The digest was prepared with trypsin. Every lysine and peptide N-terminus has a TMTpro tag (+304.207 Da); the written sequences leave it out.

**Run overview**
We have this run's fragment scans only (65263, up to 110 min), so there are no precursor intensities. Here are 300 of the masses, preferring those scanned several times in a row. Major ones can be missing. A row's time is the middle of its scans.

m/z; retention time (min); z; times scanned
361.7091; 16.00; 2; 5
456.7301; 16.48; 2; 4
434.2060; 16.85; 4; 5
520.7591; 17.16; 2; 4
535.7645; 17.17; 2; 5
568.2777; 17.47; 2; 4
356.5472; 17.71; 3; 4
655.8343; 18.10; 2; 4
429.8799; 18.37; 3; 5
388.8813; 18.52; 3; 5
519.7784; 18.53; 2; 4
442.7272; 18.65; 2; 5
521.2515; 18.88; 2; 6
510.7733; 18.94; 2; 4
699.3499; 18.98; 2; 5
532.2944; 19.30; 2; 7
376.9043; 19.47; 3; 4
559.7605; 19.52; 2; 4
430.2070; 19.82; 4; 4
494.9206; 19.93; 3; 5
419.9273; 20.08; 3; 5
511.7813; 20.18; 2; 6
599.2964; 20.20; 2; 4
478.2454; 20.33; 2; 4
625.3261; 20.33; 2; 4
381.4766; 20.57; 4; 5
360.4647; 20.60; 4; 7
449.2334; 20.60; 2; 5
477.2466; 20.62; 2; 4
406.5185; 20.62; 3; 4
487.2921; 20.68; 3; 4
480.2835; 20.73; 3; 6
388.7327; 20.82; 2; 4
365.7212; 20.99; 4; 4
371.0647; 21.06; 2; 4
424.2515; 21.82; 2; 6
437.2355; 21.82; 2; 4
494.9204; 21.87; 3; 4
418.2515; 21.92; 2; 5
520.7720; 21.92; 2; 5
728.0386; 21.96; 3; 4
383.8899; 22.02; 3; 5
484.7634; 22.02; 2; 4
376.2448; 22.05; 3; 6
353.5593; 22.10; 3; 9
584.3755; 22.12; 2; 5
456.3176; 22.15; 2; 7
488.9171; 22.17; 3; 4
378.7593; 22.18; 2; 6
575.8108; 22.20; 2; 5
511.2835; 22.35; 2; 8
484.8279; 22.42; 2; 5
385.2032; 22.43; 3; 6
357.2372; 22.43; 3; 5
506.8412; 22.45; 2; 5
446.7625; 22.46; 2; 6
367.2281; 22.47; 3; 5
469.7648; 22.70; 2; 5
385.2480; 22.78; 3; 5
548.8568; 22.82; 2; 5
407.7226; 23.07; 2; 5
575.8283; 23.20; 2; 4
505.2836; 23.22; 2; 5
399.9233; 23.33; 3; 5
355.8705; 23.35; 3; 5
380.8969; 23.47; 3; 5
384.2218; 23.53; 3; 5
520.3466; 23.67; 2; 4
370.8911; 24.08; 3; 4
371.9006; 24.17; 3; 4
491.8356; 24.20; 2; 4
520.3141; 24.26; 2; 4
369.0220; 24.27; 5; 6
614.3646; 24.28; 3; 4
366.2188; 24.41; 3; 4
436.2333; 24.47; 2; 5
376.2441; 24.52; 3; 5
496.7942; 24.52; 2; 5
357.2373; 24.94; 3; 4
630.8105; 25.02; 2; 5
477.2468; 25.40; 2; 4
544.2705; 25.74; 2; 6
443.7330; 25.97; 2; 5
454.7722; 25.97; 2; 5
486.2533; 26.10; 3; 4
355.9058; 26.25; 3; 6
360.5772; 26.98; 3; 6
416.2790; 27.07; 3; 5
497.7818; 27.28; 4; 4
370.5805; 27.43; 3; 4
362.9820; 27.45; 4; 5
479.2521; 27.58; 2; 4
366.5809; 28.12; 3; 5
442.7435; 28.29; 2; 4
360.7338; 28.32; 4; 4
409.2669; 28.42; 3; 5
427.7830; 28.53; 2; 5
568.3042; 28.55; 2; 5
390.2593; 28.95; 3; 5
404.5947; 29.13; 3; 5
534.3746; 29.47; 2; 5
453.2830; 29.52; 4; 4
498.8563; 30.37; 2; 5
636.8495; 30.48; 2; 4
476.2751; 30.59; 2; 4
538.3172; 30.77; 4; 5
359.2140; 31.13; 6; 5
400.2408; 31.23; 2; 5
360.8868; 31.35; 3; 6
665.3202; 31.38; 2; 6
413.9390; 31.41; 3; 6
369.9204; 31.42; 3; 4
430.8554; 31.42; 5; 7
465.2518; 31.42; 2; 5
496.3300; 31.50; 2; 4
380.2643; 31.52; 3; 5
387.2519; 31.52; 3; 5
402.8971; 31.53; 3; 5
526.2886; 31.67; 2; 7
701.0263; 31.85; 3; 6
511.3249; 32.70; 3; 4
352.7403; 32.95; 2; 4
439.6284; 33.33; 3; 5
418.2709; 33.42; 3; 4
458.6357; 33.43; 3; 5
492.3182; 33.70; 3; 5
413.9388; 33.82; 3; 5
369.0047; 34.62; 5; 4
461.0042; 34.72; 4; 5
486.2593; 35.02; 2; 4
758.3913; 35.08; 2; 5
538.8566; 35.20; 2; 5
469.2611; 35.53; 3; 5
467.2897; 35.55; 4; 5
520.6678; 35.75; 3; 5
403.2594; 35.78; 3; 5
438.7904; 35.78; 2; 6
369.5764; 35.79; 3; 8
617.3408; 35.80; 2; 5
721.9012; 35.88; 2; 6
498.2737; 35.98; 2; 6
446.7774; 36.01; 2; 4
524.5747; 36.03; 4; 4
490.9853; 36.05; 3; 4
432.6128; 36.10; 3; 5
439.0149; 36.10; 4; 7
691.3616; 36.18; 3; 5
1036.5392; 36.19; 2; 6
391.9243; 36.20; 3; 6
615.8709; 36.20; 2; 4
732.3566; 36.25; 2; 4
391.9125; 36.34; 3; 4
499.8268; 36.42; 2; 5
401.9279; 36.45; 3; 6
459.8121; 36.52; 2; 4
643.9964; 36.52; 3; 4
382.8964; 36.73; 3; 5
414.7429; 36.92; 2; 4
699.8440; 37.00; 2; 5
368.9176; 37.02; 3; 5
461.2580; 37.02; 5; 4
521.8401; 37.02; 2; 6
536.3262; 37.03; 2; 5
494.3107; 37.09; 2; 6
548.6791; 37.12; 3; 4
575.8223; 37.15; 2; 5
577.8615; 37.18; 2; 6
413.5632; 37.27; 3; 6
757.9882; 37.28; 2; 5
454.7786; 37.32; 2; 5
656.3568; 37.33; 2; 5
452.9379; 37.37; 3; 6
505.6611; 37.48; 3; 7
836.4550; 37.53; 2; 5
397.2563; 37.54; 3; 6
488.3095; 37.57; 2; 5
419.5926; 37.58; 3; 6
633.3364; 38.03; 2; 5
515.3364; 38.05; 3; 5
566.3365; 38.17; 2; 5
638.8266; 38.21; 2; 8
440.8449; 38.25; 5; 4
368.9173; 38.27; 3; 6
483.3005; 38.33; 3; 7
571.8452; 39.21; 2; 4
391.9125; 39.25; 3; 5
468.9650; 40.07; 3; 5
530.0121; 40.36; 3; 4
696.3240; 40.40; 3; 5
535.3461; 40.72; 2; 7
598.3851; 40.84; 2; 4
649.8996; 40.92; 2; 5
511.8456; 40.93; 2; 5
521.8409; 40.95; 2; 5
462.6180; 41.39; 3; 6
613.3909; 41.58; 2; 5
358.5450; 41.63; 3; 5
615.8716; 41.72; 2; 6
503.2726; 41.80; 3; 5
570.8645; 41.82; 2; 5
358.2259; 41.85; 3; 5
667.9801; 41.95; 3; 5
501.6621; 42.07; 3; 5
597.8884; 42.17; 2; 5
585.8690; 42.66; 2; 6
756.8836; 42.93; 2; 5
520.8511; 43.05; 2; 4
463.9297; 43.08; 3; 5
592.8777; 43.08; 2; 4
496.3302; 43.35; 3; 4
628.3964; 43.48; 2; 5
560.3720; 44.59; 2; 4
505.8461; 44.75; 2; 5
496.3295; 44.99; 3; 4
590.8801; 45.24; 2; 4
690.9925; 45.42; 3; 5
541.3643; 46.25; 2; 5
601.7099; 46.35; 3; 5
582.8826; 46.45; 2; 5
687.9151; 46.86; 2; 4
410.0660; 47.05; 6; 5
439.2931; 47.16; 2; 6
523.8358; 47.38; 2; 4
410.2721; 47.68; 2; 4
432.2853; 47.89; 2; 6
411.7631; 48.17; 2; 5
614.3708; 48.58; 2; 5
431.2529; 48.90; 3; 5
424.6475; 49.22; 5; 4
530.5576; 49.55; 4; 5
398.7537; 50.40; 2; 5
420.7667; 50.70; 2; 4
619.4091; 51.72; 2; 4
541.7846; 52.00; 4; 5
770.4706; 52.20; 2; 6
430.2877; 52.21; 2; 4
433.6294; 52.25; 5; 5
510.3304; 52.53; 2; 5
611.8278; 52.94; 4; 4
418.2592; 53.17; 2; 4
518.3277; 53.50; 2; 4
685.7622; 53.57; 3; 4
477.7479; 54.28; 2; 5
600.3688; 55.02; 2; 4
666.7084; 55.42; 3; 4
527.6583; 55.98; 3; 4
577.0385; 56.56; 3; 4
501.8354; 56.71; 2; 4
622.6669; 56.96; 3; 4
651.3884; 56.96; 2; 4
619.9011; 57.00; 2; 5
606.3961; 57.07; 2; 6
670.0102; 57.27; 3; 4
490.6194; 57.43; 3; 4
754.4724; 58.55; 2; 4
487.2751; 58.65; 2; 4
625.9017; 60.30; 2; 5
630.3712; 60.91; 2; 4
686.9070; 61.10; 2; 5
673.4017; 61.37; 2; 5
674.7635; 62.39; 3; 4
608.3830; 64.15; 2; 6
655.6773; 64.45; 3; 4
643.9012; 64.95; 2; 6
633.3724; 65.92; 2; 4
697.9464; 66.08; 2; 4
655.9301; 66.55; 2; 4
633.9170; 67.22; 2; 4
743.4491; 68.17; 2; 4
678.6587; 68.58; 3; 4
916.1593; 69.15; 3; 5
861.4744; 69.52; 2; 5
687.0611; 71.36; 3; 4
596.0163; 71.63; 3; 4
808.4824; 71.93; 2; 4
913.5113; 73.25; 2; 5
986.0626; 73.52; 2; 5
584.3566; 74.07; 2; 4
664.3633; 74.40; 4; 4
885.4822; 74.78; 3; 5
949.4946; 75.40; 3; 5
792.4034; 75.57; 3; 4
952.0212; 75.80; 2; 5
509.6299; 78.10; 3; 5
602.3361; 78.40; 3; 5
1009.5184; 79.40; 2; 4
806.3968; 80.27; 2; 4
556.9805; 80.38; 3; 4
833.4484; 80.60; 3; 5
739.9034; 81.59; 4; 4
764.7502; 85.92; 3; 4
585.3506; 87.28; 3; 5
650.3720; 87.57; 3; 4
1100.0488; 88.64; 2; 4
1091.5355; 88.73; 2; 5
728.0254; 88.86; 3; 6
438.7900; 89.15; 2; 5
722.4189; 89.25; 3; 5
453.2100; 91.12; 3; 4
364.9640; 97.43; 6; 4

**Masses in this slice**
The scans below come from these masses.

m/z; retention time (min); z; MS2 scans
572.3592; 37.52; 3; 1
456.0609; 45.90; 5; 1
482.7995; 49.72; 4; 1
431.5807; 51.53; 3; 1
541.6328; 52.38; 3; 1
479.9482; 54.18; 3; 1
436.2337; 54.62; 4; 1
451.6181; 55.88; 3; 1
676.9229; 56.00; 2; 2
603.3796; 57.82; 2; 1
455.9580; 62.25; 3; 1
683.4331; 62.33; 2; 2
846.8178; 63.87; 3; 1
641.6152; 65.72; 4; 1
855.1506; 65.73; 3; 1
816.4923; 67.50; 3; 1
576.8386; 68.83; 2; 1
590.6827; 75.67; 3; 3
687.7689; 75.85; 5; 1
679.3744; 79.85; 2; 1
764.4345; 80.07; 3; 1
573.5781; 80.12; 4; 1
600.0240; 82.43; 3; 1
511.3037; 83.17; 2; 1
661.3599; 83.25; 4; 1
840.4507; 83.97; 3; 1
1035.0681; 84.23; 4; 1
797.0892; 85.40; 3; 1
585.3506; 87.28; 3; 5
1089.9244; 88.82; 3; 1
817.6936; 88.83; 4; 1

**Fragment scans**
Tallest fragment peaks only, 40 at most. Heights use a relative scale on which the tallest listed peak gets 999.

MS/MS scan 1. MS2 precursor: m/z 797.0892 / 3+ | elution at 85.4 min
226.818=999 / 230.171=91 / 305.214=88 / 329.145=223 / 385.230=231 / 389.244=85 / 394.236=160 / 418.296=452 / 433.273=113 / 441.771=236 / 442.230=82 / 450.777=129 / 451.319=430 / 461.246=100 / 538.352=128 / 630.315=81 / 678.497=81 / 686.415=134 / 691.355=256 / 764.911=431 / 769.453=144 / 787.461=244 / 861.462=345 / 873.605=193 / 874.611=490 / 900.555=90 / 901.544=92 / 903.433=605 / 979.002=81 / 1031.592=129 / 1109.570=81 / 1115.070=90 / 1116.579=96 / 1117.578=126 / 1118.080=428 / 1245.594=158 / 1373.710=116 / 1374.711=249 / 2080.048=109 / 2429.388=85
Proposed peptide: LPGNTLMIGDGIPDMVSAQR
How sure: strong
Other possibilities: -
Fragment assignments: y4 (461.246) | y6 +MV (691.355) | y8 +PD (903.433) | y12 (1245.594) | b1 +L (418.296) | b4 +PGN (686.415) | b5 +T (787.461) | b6 +L (900.555) | b7 +M (1031.592) | b5-H2O (769.453) | intact tag (305.214)

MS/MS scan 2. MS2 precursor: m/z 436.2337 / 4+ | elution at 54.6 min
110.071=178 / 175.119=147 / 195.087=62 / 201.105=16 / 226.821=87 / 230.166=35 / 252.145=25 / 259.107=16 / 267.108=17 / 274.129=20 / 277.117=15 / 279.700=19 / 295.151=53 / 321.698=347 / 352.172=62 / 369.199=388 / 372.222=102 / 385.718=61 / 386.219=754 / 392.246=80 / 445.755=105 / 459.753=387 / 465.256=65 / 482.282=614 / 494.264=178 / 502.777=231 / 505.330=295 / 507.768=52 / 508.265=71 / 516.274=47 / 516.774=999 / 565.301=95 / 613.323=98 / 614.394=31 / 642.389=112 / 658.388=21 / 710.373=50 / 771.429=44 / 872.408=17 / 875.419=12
Proposed peptide: SLHEFNPMLGHR
How sure: very strong
Other possibilities: -
Fragment assignments: y1 +R (175.119) | y3 +GH (369.199) | y4 +L (482.282) | y5 +M (613.323) | y6 +P (710.373) | b1 +S (392.246) | b2 +L (505.330) | b3 +H (642.389) | b3^2+ (321.698) | b4 +E (771.429) | b4^2+ (386.219) | b5^2+ +F (459.753) | b6^2+ +N (516.774) | b7^2+ +P (565.301) | y2-NH3 (295.151) | y3-NH3 (352.172) | y4-NH3 (465.256) | b6-H2O^2+ (507.768) | b6-NH3^2+ (508.265) | a3 (614.394) | internal GH (195.087) | internal EF-H2O (259.107) | internal HE (267.108) | internal EF (277.117) | immonium H (110.071)

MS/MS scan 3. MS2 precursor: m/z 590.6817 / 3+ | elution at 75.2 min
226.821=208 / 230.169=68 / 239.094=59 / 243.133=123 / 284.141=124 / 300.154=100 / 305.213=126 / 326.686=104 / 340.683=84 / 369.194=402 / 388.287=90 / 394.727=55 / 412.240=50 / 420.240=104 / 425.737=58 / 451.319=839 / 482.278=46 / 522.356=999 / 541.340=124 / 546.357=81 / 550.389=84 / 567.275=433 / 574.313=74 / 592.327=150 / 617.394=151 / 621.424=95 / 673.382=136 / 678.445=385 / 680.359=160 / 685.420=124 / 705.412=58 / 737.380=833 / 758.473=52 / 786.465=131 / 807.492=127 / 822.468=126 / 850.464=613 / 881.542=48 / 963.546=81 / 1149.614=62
Proposed peptide: DM[Oxidation]IGILEGVAK
How sure: very strong
Other possibilities: -
Fragment assignments: y1 +K (451.319) | y2 +A (522.356) | y3 +V (621.424) | y4 +G (678.445) | y5 +E (807.492) | b1 +D (420.240) | b2 +M[Oxidation] (567.275) | b3 +I (680.359) | b4 +G (737.380) | b5 +I (850.464) | b6 +L (963.546) | b8 +EG (1149.614) | b4-CH4SO (673.382) | b5-CH4SO (786.465) | a5 (822.468) | internal LE (243.133) | internal LEG (300.154) | intact tag (305.213)

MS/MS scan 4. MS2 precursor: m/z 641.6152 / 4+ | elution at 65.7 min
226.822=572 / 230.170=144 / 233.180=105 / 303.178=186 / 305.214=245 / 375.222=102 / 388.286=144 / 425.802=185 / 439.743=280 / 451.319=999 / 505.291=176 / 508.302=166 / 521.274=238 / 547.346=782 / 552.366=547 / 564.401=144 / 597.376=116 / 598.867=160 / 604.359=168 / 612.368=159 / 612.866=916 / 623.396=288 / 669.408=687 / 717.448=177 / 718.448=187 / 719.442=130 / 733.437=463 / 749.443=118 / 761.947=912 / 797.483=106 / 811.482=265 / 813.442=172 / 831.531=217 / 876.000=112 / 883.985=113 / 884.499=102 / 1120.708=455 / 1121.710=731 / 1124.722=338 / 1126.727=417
Proposed peptide: IKNEMLQGVEGGM[Oxidation]TK
How sure: very strong
Other possibilities: -
Fragment assignments: y1 +K (451.319) | y2 +T (552.366) | y5 +GGM[Oxidation] (813.442) | b2^2+ +IK (425.802) | b4^2+ +NE (547.346) | b5^2+ +M (612.866) | b6^2+ +L (669.408) | b7^2+ +Q (733.437) | b8^2+ +G (761.947) | b9^2+ +V (811.482) | b10^2+ +E (876.000) | y5-CH4SO (749.443) | intact tag (305.214)

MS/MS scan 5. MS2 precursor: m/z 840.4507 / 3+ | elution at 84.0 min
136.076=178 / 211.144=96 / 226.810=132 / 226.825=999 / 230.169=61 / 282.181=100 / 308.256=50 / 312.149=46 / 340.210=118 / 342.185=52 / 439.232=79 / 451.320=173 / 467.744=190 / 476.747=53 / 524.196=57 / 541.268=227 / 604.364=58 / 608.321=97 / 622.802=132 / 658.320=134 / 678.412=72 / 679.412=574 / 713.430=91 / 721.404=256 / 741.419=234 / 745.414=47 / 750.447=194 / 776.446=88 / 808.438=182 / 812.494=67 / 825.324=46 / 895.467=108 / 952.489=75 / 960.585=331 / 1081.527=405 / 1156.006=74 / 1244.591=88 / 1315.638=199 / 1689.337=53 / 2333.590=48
Proposed peptide: TSDISSGEYAIMPLAPMK
How sure: very strong
Other possibilities: -
Fragment assignments: y1 +K (451.320) | y3 +PM (679.412) | y3^2+ (340.210) | y4 +A (750.447) | y6 +PL (960.585) | b3 +TSD (608.321) | b4 +I (721.404) | b5 +S (808.438) | b6 +S (895.467) | b7 +G (952.489) | b8 +E (1081.527) | b9 +Y (1244.591) | b10 +A (1315.638) | internal PL (211.144) | internal PLA (282.181) | internal IMP (342.185) | immonium Y (136.076)

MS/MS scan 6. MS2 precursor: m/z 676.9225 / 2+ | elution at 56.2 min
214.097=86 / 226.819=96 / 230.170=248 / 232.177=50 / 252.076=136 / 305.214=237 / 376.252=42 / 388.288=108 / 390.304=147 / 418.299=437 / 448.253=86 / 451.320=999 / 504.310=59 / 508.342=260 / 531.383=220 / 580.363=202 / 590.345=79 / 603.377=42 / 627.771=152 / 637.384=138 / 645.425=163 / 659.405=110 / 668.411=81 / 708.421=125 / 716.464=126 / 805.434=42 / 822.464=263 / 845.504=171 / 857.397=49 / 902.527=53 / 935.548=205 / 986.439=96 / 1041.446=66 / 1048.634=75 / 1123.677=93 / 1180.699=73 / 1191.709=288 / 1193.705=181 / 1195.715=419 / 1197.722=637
Proposed peptide: LINAEGK
How sure: moderate
Other possibilities: IINAEGK - very weak
Mass alone cannot separate the I and L versions.
Fragment assignments (first sequence): y1 +K (451.320) | y2 +G (508.342) | y3 +E (637.384) | y4 +A (708.421) | y5 +N (822.464) | y6 +I (935.548) | b1 +L (418.299) | b2 +I (531.383) | b3 +N (645.425) | b4 +A (716.464) | b5 +E (845.504) | b6 +G (902.527) | y5-NH3 (805.434) | a1 (390.304) | prec-NH3^2+ (668.411) | intact tag (305.214)

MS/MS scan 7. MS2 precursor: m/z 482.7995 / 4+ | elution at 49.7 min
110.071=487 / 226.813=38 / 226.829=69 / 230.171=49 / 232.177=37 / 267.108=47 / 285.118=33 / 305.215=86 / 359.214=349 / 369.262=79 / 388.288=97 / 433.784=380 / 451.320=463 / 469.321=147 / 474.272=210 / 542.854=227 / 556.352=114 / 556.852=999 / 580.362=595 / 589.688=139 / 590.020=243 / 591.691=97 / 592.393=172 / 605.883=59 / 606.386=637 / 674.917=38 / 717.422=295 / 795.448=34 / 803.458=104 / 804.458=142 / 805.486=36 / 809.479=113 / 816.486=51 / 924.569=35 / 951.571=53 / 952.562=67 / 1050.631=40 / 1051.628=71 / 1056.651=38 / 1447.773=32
Proposed peptide: KEVFVHEK
How sure: very strong
Other possibilities: -
Fragment assignments: y1 +K (451.320) | y2 +E (580.362) | y3 +H (717.422) | y3^2+ (359.214) | y4 +V (816.486) | b1^2+ +K (369.262) | b2^2+ +E (433.784) | b4^2+ +VF (556.852) | b5^2+ +V (606.386) | b6^2+ +H (674.917) | internal HE (267.108) | immonium H (110.071) | intact tag (305.215)

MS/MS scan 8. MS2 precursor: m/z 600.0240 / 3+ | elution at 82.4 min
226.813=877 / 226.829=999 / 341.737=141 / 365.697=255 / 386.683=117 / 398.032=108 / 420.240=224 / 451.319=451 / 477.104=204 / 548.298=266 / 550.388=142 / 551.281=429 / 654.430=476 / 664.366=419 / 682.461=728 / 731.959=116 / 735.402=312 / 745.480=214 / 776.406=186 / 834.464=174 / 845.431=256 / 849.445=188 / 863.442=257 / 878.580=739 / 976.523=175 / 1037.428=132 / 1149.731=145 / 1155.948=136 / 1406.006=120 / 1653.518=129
Proposed peptide: DMIANAPVPVIVVR
How sure: very strong
Other possibilities: -
Fragment assignments: y6 (682.461) | y6^2+ (341.737) | y8 +PV (878.580) | b1 +D (420.240) | b2 +M (551.281) | b3 +I (664.366) | b4 +A (735.402) | b5 +N (849.445)

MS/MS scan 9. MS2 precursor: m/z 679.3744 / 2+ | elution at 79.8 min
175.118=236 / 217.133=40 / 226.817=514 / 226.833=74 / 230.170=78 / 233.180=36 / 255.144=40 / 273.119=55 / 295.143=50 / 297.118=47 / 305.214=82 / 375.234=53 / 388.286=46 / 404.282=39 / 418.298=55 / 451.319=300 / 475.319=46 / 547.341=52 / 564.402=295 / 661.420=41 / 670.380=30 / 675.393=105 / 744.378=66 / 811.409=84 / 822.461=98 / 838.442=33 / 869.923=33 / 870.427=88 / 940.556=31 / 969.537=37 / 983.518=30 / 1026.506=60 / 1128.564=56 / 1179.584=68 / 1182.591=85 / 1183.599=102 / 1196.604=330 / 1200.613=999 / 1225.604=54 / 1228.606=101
Proposed peptide: LEQFFVDR
How sure: very strong
Other possibilities: -
Fragment assignments: y1 +R (175.118) | y6 (811.409) | b1 +L (418.298) | b2 +E (547.341) | b3 +Q (675.393) | b4 +F (822.461) | b5 +F (969.537) | y2-NH3 (273.119) | intact tag (305.214)

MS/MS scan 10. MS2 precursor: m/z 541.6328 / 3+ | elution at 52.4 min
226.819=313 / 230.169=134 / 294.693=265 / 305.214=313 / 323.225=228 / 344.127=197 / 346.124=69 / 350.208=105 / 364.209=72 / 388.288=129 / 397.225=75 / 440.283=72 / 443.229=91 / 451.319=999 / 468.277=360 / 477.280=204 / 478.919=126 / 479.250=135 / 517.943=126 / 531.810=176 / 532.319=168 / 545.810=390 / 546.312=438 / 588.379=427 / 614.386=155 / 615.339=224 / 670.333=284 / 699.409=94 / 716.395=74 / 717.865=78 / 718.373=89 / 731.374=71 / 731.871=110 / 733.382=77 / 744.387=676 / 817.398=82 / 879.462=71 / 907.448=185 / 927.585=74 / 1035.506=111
Proposed peptide: YFEYQHK
How sure: very strong
Other possibilities: -
Fragment assignments: y1 +K (451.319) | y2 +H (588.379) | y2^2+ (294.693) | b1 +Y (468.277) | b3 +FE (744.387) | b4 +Y (907.448) | b5 +Q (1035.506) | y3-NH3 (699.409) | y3-NH3^2+ (350.208) | a1 (440.283) | a3 (716.395) | intact tag (305.214)

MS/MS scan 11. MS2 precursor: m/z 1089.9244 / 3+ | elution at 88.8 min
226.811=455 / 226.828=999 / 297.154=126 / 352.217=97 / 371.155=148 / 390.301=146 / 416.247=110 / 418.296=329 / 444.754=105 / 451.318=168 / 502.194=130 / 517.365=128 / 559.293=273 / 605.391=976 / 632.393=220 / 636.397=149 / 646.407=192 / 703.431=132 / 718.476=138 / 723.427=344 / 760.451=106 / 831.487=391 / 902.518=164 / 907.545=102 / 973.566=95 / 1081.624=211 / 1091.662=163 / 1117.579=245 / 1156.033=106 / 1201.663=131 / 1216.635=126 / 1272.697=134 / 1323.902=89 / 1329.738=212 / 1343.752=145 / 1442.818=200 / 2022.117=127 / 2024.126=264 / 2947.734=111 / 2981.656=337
Proposed peptide: IVDAQGNDVLIPGTDMPAQYFLPGK
How sure: very strong
Other possibilities: -
Fragment assignments: y1 +K (451.318) | y3 +PG (605.391) | y4 +L (718.476) | b1 +I (418.296) | b2 +V (517.365) | b3 +D (632.393) | b4 +A (703.431) | b5 +Q (831.487) | b8 +GND (1117.579) | b9 +V (1216.635) | b10 +L (1329.738) | b11 +I (1442.818) | a1 (390.301) | internal PAQ (297.154) | internal PGTD (371.155) | internal PGTDM (502.194)

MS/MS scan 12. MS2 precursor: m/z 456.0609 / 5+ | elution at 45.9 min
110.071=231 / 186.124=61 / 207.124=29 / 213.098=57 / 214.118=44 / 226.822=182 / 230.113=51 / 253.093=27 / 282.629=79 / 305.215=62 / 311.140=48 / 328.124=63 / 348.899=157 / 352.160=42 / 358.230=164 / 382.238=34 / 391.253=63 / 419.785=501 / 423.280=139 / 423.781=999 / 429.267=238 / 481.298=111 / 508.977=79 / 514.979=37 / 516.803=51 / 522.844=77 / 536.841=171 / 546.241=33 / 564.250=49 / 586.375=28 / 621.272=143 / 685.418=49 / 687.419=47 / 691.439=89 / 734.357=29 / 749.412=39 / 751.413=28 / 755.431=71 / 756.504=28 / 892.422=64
Proposed peptide: TKPHVNVGTIGHVDHG
How sure: very strong
Other possibilities: -
Fragment assignments: y2 +HG (213.098) | y3 +D (328.124) | y5 +HV (564.250) | y5^2+ (282.629) | y6 +G (621.272) | y6^2+ (311.140) | y7 +I (734.357) | y9 +GT (892.422) | b2^2+ +TK (419.785) | b4^2+ +PH (536.841) | b4^3+ (358.230) | b5^2+ +V (586.375) | b5^3+ (391.253) | b6^3+ +N (429.267) | b8^3+ +VG (481.298) | b9^3+ +T (514.979) | y5-H2O (546.241) | internal VN-CO (186.124) | internal VN (214.118) | internal DH (253.093) | internal HVD (352.160) | immonium H (110.071) | intact tag (305.215)

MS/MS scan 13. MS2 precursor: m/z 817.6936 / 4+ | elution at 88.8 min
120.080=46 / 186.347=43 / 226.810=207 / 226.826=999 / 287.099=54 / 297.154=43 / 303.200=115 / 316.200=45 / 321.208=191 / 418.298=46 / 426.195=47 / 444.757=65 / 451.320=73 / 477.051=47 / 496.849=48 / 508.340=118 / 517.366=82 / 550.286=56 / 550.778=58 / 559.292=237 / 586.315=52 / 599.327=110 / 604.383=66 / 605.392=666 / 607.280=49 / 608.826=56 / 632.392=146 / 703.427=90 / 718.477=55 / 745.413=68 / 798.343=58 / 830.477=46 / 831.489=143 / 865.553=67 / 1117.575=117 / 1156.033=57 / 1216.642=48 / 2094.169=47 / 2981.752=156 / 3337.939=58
Same neutral mass as scan 11, in a different charge state and at about the same time. The peaks in common include that scan's b3, b4, b5, b8, b9, y1, y3 and y4.
Proposed peptide: IVDAQGNDVLIPGTDMPAQYFLPGK
How sure: very strong
Other possibilities: -
Fragment assignments: y1 +K (451.320) | y2 +G (508.340) | y3 +P (605.392) | y3^2+ (303.200) | y4 +L (718.477) | y5 +F (865.553) | b1 +I (418.298) | b2 +V (517.366) | b3 +D (632.392) | b4 +A (703.427) | b5 +Q (831.489) | b8 +GND (1117.575) | b9 +V (1216.642) | internal GND (287.099) | internal PAQ (297.154) | immonium F (120.080)

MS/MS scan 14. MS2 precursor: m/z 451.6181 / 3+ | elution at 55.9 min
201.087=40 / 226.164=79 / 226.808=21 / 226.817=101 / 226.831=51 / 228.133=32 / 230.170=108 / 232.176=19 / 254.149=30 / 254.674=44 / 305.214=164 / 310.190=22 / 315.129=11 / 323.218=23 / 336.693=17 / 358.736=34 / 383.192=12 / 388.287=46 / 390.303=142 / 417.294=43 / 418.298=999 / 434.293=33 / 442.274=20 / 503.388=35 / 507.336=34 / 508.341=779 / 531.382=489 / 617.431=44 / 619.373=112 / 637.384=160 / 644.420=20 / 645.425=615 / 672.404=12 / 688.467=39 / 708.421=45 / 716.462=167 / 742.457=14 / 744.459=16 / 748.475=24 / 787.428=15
Proposed peptide: LINAEGK
How sure: moderate
Other possibilities: IINAEGK - very weak
Mass alone cannot separate the I and L versions.
Fragment assignments (first sequence): y1^2+ +K (226.164) | y2 +G (508.341) | y2^2+ (254.674) | y3 +E (637.384) | y4 +A (708.421) | b1 +L (418.298) | b2 +I (531.382) | b3 +N (645.425) | b4 +A (716.462) | y1-NH3 (434.293) | y3-H2O (619.373) | y3-H2O^2+ (310.190) | a1 (390.303) | a2 (503.388) | a3 (617.431) | a4 (688.467) | internal AE (201.087) | internal IN (228.133) | internal NAE (315.129) | intact tag (305.214)

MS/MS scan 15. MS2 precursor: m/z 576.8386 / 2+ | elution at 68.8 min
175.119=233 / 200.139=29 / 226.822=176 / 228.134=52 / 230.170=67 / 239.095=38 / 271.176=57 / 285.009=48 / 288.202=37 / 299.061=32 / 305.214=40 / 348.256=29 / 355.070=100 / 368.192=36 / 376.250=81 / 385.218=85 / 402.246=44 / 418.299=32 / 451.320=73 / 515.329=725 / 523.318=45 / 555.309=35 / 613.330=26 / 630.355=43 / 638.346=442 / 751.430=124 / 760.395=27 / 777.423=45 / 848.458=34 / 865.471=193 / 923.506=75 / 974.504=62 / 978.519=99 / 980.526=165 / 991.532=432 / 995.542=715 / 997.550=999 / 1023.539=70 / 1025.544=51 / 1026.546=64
Proposed peptide: AFDLNLR
How sure: very strong
Other possibilities: -
Fragment assignments: y1 +R (175.119) | y2 +L (288.202) | y3 +N (402.246) | y4 +L (515.329) | y5 +D (630.355) | y6 +F (777.423) | b1 +A (376.250) | b2 +F (523.318) | b3 +D (638.346) | b4 +L (751.430) | b5 +N (865.471) | y2-NH3 (271.176) | y3-NH3 (385.218) | y5-NH3 (613.330) | y6-NH3 (760.395) | a1 (348.256) | intact tag (305.214)

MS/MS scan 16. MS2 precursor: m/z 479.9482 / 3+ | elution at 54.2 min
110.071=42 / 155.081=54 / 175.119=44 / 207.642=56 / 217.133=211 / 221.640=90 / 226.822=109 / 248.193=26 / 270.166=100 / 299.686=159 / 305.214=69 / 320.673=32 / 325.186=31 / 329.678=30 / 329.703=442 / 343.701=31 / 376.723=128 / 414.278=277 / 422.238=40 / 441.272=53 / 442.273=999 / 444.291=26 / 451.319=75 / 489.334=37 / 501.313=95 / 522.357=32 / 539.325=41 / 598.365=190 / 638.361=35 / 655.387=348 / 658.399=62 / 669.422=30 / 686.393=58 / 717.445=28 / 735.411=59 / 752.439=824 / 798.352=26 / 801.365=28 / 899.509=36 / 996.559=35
Proposed peptide: HPFPGPGLGVR
How sure: very strong
Other possibilities: -
Fragment assignments: y1 +R (175.119) | y4 +LGV (444.291) | y5 +G (501.313) | y6 +P (598.365) | y6^2+ (299.686) | y7 +G (655.387) | y8 +P (752.439) | y8^2+ (376.723) | y9 +F (899.509) | y10 +P (996.559) | b1 +H (442.273) | b1^2+ (221.640) | b2 +P (539.325) | b2^2+ (270.166) | b3 +F (686.393) | b3^2+ (343.701) | y7-NH3 (638.361) | y8-NH3 (735.411) | a1 (414.278) | a3 (658.399) | internal PG (155.081) | internal GPGL (325.186) | internal PGPGL (422.238) | immonium H (110.071) | intact tag (305.214)

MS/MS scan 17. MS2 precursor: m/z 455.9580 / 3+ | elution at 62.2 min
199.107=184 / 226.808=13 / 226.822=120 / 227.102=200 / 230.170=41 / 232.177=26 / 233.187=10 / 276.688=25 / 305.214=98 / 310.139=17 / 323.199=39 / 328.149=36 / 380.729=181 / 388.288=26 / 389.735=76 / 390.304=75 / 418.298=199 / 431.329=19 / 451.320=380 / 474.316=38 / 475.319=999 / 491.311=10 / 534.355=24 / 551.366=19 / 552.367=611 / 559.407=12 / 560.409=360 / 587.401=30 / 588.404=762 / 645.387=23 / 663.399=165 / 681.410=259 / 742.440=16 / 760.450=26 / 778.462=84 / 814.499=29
Proposed peptide: IGLPETK
How sure: very strong
Other possibilities: -
Fragment assignments: y1 +K (451.320) | y2 +T (552.367) | y2^2+ (276.688) | y3 +E (681.410) | y4 +P (778.462) | y4^2+ (389.735) | b1 +I (418.298) | b2 +G (475.319) | b3 +L (588.404) | b5 +PE (814.499) | y2-H2O (534.355) | y3-H2O (663.399) | y4-H2O (760.450) | y4-H2O^2+ (380.729) | a1 (390.304) | a3 (560.409) | internal PE-CO (199.107) | internal PE (227.102) | internal PET-H2O (310.139) | internal PET (328.149) | intact tag (305.214)

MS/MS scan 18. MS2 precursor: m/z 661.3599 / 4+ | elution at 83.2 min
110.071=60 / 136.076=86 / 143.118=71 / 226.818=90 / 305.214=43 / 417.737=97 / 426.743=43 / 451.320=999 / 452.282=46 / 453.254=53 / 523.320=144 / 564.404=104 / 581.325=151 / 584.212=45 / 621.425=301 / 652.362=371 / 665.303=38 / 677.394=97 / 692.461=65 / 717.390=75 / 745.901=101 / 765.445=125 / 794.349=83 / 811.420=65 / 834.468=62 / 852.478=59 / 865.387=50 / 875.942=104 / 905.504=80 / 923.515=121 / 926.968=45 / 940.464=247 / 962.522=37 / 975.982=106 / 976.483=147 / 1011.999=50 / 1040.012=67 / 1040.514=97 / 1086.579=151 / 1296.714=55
Proposed peptide: FEAISAYPIHGMEEAAGIK
How sure: very strong
Other possibilities: -
Fragment assignments: y1 +K (451.320) | y2 +I (564.404) | y3 +G (621.425) | y4 +A (692.461) | b1 +F (452.282) | b2 +E (581.325) | b3 +A (652.362) | b4 +I (765.445) | b5 +S (852.478) | b6 +A (923.515) | b7 +Y (1086.579) | b9 +PI (1296.714) | b10^2+ +H (717.390) | b11^2+ +G (745.901) | b12^2+ +M (811.420) | b13^2+ +E (875.942) | b14^2+ +E (940.464) | b15^2+ +A (975.982) | b17^2+ +AG (1040.012) | b5-H2O (834.468) | b6-H2O (905.504) | internal PIHGME (665.303) | immonium H (110.071) | immonium Y (136.076) | intact tag (305.214) | b15^2+ 13C (976.483) | b17^2+ 13C (1040.514)

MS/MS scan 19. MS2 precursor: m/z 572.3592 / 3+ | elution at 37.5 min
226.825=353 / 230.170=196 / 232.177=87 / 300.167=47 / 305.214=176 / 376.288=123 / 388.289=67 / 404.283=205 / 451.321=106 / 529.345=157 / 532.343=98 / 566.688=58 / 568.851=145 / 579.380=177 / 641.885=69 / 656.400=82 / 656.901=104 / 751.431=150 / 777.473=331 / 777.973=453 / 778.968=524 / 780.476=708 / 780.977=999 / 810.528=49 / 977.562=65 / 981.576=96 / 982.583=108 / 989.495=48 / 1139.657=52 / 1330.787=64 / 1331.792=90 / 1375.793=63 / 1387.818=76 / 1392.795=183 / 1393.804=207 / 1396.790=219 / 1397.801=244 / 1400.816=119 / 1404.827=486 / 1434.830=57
Proposed peptide: VQKGDQK
How sure: strong
Other possibilities: -
Fragment assignments: y1 +K (451.321) | y2 +Q (579.380) | y4 +GD (751.431) | y6^2+ +QK (656.400) | b1 +V (404.283) | b2 +Q (532.343) | b5^2+ +KGD (568.851) | a1 (376.288) | prec-NH3^3+ (566.688) | intact tag (305.214) | y6^2+ 13C (656.901)

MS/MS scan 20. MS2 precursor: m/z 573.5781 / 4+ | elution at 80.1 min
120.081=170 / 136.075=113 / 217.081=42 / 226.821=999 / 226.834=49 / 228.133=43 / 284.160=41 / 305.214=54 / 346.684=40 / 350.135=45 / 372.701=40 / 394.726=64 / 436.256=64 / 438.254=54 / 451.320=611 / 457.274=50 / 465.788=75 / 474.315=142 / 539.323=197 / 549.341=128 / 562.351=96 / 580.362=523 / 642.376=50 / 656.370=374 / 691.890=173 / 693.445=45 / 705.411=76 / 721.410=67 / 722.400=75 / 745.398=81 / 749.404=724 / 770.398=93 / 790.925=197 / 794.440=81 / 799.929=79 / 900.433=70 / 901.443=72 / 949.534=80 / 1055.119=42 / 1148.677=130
Proposed peptide: RVEQLFAYADTIEK
How sure: very strong
Other possibilities: -
Fragment assignments: y1 +K (451.320) | y2 +E (580.362) | y3 +I (693.445) | b5^2+ (465.788) | b6^2+ +F (539.323) | b7 +A (1148.677) | b8^2+ +Y (656.370) | b9^2+ +A (691.890) | b10^2+ +D (749.404) | b11^2+ +T (799.929) | y2-H2O (562.351) | b5-NH3^2+ (457.274) | b11-H2O^2+ (790.925) | internal DT (217.081) | internal YAD (350.135) | immonium F (120.081) | immonium Y (136.075) | intact tag (305.214)

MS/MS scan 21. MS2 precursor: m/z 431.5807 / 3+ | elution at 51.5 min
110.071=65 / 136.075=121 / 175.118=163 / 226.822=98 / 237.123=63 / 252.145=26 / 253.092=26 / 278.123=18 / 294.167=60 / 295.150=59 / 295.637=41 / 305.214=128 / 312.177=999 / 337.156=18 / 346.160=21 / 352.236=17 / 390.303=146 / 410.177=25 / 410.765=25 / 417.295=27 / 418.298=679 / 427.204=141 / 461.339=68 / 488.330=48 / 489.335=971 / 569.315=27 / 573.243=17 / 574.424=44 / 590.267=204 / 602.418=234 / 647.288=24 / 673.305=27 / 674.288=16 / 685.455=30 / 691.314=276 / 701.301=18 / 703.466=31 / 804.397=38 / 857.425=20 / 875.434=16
Proposed peptide: LALTYDHR
How sure: very strong
Other possibilities: -
Fragment assignments: y1 +R (175.118) | y2 +H (312.177) | y3 +D (427.204) | y4 +Y (590.267) | y4^2+ (295.637) | y5 +T (691.314) | y5^2+ (346.160) | y6 +L (804.397) | y7 +A (875.434) | b1 +L (418.298) | b2 +A (489.335) | b3 +L (602.418) | b4 +T (703.466) | y2-H2O (294.167) | y2-NH3 (295.150) | y3-NH3 (410.177) | y4-NH3 (573.243) | y5-H2O (673.305) | y5-NH3 (674.288) | y5-H2O^2+ (337.156) | y7-H2O (857.425) | b4-H2O (685.455) | a1 (390.303) | a2 (461.339) | a3 (574.424) | internal DH (253.092) | immonium H (110.071) | immonium Y (136.075) | intact tag (305.214)

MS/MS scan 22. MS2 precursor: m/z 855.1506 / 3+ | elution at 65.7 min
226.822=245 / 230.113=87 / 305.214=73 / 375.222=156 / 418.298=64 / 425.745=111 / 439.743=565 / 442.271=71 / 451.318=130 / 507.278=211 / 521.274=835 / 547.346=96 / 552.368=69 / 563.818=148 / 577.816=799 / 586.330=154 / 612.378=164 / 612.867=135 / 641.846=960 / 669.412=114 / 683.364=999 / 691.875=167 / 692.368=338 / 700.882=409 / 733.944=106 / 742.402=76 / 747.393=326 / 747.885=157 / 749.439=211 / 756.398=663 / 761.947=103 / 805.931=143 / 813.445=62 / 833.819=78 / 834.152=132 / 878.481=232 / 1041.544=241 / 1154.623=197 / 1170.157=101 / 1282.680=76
The same neutral mass as scan 4, in a different charge state and at about the same time. Shared peaks include that scan's b4^2+, b5^2+, b6^2+, b8^2+, y1, y2 and y5.
Proposed peptide: IKNEMLQGVEGGM[Oxidation]TK
How sure: very strong
Other possibilities: -
Fragment assignments: y1 +K (451.318) | y2 +T (552.368) | y5 +GGM[Oxidation] (813.445) | y7 +VE (1041.544) | b1 +I (418.298) | b4^2+ +KNE (547.346) | b5^2+ +M (612.867) | b6^2+ +L (669.412) | b8^2+ +QG (761.947) | prec-CH4SO^3+ (833.819) | intact tag (305.214) | prec-CH4SO^3+ 13C (834.152)

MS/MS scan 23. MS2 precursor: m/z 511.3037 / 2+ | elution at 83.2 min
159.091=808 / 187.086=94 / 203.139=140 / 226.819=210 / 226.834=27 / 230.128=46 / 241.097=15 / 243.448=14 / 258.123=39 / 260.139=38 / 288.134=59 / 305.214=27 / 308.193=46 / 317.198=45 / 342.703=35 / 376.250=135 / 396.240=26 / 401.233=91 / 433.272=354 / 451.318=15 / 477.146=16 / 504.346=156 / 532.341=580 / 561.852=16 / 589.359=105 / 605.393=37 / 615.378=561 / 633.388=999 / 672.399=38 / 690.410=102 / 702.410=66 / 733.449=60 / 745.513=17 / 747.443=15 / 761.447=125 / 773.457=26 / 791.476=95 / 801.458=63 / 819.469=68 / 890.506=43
Proposed peptide: AGVTWAL
How sure: very strong
Other possibilities: -
Fragment assignments: y2 +AL (203.139) | b1 +A (376.250) | b2 +G (433.272) | b3 +V (532.341) | b4 +T (633.388) | b5 +W (819.469) | b6 +A (890.506) | b4-H2O (615.378) | b5-H2O (801.458) | a3 (504.346) | a4 (605.393) | a5 (791.476) | internal WA-CO (230.128) | internal WA (258.123) | internal TW-CO (260.139) | internal TW (288.134) | immonium W (159.091) | intact tag (305.214)

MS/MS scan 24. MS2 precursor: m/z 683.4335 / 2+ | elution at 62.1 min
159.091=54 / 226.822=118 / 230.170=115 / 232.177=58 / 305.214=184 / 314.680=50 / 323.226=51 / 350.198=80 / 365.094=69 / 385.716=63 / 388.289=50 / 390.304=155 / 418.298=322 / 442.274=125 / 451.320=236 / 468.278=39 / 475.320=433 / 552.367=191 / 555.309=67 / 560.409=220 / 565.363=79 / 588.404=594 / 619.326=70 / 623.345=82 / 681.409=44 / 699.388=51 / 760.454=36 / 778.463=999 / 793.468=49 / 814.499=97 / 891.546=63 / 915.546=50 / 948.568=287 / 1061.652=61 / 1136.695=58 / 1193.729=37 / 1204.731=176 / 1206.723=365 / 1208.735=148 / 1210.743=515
Same neutral mass as scan 17, at another charge and at about the same time. The peaks in common include scan 17's b1, b2, b3, b5, y1, y2, y3 and y4.
Proposed peptide: IGLPETK
How sure: very strong
Other possibilities: -
Fragment assignments: y1 +K (451.320) | y2 +T (552.367) | y3 +E (681.409) | y4 +P (778.463) | y5 +L (891.546) | y6 +G (948.568) | b1 +I (418.298) | b2 +G (475.320) | b3 +L (588.404) | b5 +PE (814.499) | b6 +T (915.546) | y4-H2O (760.454) | a1 (390.304) | a3 (560.409) | intact tag (305.214)

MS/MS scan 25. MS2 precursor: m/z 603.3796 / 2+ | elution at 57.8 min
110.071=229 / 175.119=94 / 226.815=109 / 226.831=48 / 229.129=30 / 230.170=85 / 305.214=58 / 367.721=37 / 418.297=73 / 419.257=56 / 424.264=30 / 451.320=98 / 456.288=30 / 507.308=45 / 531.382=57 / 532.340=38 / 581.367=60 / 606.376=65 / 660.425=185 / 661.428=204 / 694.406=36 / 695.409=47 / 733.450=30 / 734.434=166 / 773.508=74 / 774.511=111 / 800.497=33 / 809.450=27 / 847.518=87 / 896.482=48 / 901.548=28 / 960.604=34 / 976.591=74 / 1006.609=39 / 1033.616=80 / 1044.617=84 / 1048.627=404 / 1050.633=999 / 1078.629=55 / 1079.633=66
Proposed peptide: TTVQLLAR
How sure: strong
Other possibilities: -
Fragment assignments: y1 +R (175.119) | y7 (800.497) | b2 +TT (507.308) | b3 +V (606.376) | b4 +Q (734.434) | b5 +L (847.518) | b6 +L (960.604) | y2-NH3 (229.129) | intact tag (305.214)

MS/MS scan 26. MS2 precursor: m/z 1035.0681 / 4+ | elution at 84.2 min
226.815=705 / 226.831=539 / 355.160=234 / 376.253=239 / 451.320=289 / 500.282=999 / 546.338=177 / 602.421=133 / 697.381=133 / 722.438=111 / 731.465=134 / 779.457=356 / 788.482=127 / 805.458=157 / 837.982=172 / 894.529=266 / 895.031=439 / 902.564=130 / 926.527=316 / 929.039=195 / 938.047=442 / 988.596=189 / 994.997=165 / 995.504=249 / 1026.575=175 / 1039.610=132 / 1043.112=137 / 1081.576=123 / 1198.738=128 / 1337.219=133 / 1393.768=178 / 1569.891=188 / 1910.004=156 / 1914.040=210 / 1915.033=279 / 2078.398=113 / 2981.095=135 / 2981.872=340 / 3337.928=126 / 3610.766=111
Proposed peptide: DAAPKPATGGSLLSPLGSQGMQAPQEIFGGDVK
How sure: strong
Other possibilities: -
Fragment assignments: y1 +K (451.320) | y4 +GDV (722.438) | y5 +G (779.457) | y6 +F (926.527) | y7 +I (1039.610) | y10 +PQE (1393.768) | y10^2+ (697.381) | b5^2+ (546.338) | b12^2+ (837.982) | b13^2+ +L (894.529) | b14^2+ +S (938.047) | b16^2+ +PL (1043.112) | b22^2+ (1337.219) | b14-H2O^2+ (929.039) | internal PQE (355.160) | b13^2+ 13C (895.031)

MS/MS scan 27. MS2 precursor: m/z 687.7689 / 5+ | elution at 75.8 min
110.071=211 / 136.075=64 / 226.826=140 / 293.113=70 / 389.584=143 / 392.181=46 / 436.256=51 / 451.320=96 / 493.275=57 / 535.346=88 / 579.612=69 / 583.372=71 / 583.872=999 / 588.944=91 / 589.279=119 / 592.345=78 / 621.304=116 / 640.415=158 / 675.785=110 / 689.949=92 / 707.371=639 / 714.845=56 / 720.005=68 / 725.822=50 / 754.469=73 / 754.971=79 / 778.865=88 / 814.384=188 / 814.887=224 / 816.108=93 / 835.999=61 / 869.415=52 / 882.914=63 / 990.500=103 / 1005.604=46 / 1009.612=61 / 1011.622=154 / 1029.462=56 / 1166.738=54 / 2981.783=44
Proposed peptide: MGVDPWHNWEAHYEVLPGKEK
How sure: very strong
Other possibilities: -
Fragment assignments: y1 +K (451.320) | y4^2+ +GKE (535.346) | y5 +P (1166.738) | y5^2+ (583.872) | y5^3+ (389.584) | y6^2+ +L (640.415) | y7^2+ +V (689.949) | y8^2+ +E (754.469) | y9^2+ +Y (835.999) | b1 +M (436.256) | b2 +G (493.275) | b3 +V (592.345) | b4 +D (707.371) | b6 +PW (990.500) | b8^2+ +HN (621.304) | b10^2+ +WE (778.865) | b11^2+ +A (814.384) | b12^2+ +H (882.914) | b12^3+ (588.944) | internal YE (293.113) | internal YEV (392.181) | immonium H (110.071) | immonium Y (136.075) | b12^3+ 13C (589.279) | y8^2+ 13C (754.971) | b11^2+ 13C (814.887)

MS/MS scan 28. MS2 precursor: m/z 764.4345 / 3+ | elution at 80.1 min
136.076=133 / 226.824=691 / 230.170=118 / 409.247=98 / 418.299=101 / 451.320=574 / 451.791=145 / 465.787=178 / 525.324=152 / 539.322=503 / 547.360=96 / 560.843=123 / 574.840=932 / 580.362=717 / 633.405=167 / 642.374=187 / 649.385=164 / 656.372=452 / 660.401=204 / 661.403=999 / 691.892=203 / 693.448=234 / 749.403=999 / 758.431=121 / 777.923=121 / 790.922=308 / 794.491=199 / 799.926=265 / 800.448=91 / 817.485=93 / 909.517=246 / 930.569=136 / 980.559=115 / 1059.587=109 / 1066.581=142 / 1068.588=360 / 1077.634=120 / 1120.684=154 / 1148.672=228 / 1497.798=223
The same neutral mass as scan 20, at another charge and at about the same time. The peaks in common include scan 20's b7, b8^2+, b9^2+, b10^2+, b11^2+, y1, y2 and y3.
Proposed peptide: RVEQLFAYADTIEK
How sure: very strong
Other possibilities: -
Fragment assignments: y1 +K (451.320) | y2 +E (580.362) | y3 +I (693.448) | y4 +T (794.491) | y5 +D (909.517) | y6 +A (980.559) | b4 (817.485) | b4^2+ (409.247) | b5 +L (930.569) | b5^2+ (465.787) | b6 +F (1077.634) | b6^2+ (539.322) | b7 +A (1148.672) | b7^2+ (574.840) | b8^2+ +Y (656.372) | b9^2+ +A (691.892) | b10 +D (1497.798) | b10^2+ (749.403) | b11^2+ +T (799.926) | b11-H2O^2+ (790.922) | a7 (1120.684) | prec-H2O^3+ (758.431) | immonium Y (136.076)

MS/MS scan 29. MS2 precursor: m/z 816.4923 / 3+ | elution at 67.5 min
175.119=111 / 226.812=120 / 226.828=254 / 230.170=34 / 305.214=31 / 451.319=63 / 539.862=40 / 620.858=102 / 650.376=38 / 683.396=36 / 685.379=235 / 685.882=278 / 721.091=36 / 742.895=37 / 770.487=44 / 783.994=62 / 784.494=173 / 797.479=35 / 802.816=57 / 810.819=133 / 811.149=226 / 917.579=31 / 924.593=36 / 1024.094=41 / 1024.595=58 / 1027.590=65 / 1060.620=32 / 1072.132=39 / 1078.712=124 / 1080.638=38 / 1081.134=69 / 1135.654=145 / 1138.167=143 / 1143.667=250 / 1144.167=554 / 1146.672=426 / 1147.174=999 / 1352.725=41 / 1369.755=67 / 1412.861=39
Proposed peptide: KLLDEGRAGENVGVLLR
How sure: very strong
Other possibilities: -
Fragment assignments: y1 +R (175.119) | y7 (770.487) | y10 +AGE (1027.590) | y12^2+ +GR (620.858) | y13 +E (1369.755) | y13^2+ (685.379) | y14^2+ +D (742.895) | b4 (1078.712) | b4^2+ (539.862) | b14^2+ (1024.094) | b15^2+ +L (1080.638) | y13-NH3 (1352.725) | b15-NH3^2+ (1072.132) | prec-NH3^3+ (810.819) | intact tag (305.214) | y13^2+ 13C (685.882) | prec-NH3^3+ 13C (811.149) | b14^2+ 13C (1024.595) | b15^2+ 13C (1081.134)

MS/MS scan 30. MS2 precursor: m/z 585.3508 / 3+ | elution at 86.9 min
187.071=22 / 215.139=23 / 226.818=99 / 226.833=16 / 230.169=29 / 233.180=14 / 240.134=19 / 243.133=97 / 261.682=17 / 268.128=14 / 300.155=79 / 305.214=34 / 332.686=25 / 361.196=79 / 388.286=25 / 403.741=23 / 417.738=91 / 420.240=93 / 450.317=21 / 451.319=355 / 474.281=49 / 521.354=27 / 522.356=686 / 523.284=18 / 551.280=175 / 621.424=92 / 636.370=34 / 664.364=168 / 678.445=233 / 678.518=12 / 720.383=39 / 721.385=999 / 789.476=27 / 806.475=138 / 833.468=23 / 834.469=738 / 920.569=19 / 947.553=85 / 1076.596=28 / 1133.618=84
Compared with scan 3, this peptide measures about 15.99 Da lighter. Recurring here: that scan's b1, y1, y2, y3 and y4. Moved by the same mass: that scan's b2 to 551.280, b3 to 664.364, b4 to 721.385, b5 to 834.469, b6 to 947.553.
Proposed peptide: DMIGILEGVAK
How sure: very strong
Other possibilities: -
Fragment assignments: y1 +K (451.319) | y2 +A (522.356) | y2^2+ (261.682) | y3 +V (621.424) | y4 +G (678.445) | y6 +LE (920.569) | b1 +D (420.240) | b2 +M (551.280) | b3 +I (664.364) | b4 +G (721.385) | b5 +I (834.469) | b6 +L (947.553) | b7 +E (1076.596) | b8 +G (1133.618) | y5-H2O (789.476) | a2 (523.284) | a3 (636.370) | a5 (806.475) | internal EG (187.071) | internal LE-CO (215.139) | internal LE (243.133) | internal LEG (300.155) | intact tag (305.214)

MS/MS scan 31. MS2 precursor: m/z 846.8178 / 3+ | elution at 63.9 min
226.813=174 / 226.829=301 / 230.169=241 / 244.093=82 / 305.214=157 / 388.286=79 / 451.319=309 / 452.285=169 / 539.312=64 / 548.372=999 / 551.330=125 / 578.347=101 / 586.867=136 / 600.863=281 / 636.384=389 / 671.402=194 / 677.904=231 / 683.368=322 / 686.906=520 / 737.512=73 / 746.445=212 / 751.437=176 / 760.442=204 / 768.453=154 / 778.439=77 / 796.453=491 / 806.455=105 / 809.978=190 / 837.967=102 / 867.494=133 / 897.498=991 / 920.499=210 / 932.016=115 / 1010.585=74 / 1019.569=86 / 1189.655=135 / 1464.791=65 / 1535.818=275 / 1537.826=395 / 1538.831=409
Proposed peptide: KGYSGVATFVNEEPK
How sure: very strong
Other possibilities: -
Fragment assignments: y1 +K (451.319) | y2 +P (548.372) | y4 +EE (806.455) | y5 +N (920.499) | y6 +V (1019.569) | b1 +K (737.512) | b5^2+ (551.330) | b6^2+ +V (600.863) | b7^2+ +A (636.384) | b8^2+ +T (686.906) | b9^2+ +F (760.442) | b10^2+ +V (809.978) | b8-H2O^2+ (677.904) | b9-H2O^2+ (751.437) | internal NE (244.093) | intact tag (305.214)

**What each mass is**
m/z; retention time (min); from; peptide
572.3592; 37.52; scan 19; VQKGDQK
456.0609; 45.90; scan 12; TKPHVNVGTIGHVDHG
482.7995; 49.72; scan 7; KEVFVHEK
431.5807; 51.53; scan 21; LALTYDHR
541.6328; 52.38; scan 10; YFEYQHK
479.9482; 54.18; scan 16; HPFPGPGLGVR
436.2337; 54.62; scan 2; SLHEFNPMLGHR
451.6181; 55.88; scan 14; LINAEGK (I or L uncertain)
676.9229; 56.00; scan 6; LINAEGK (I or L uncertain)
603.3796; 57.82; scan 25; TTVQLLAR
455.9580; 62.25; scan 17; IGLPETK
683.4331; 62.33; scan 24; IGLPETK
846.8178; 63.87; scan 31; KGYSGVATFVNEEPK
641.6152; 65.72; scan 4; IKNEMLQGVEGGM[Oxidation]TK
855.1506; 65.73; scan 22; IKNEMLQGVEGGM[Oxidation]TK
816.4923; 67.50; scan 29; KLLDEGRAGENVGVLLR
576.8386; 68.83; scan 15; AFDLNLR
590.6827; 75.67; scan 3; DM[Oxidation]IGILEGVAK
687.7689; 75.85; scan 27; MGVDPWHNWEAHYEVLPGKEK
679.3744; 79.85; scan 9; LEQFFVDR
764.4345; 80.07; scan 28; RVEQLFAYADTIEK
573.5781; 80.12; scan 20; RVEQLFAYADTIEK
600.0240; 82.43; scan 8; DMIANAPVPVIVVR
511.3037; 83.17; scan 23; AGVTWAL
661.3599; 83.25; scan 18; FEAISAYPIHGMEEAAGIK
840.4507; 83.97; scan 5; TSDISSGEYAIMPLAPMK
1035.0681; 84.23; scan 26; DAAPKPATGGSLLSPLGSQGMQAPQEIFGGDVK
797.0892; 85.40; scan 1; LPGNTLMIGDGIPDMVSAQR
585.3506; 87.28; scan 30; DMIGILEGVAK
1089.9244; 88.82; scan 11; IVDAQGNDVLIPGTDMPAQYFLPGK
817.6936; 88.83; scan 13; IVDAQGNDVLIPGTDMPAQYFLPGK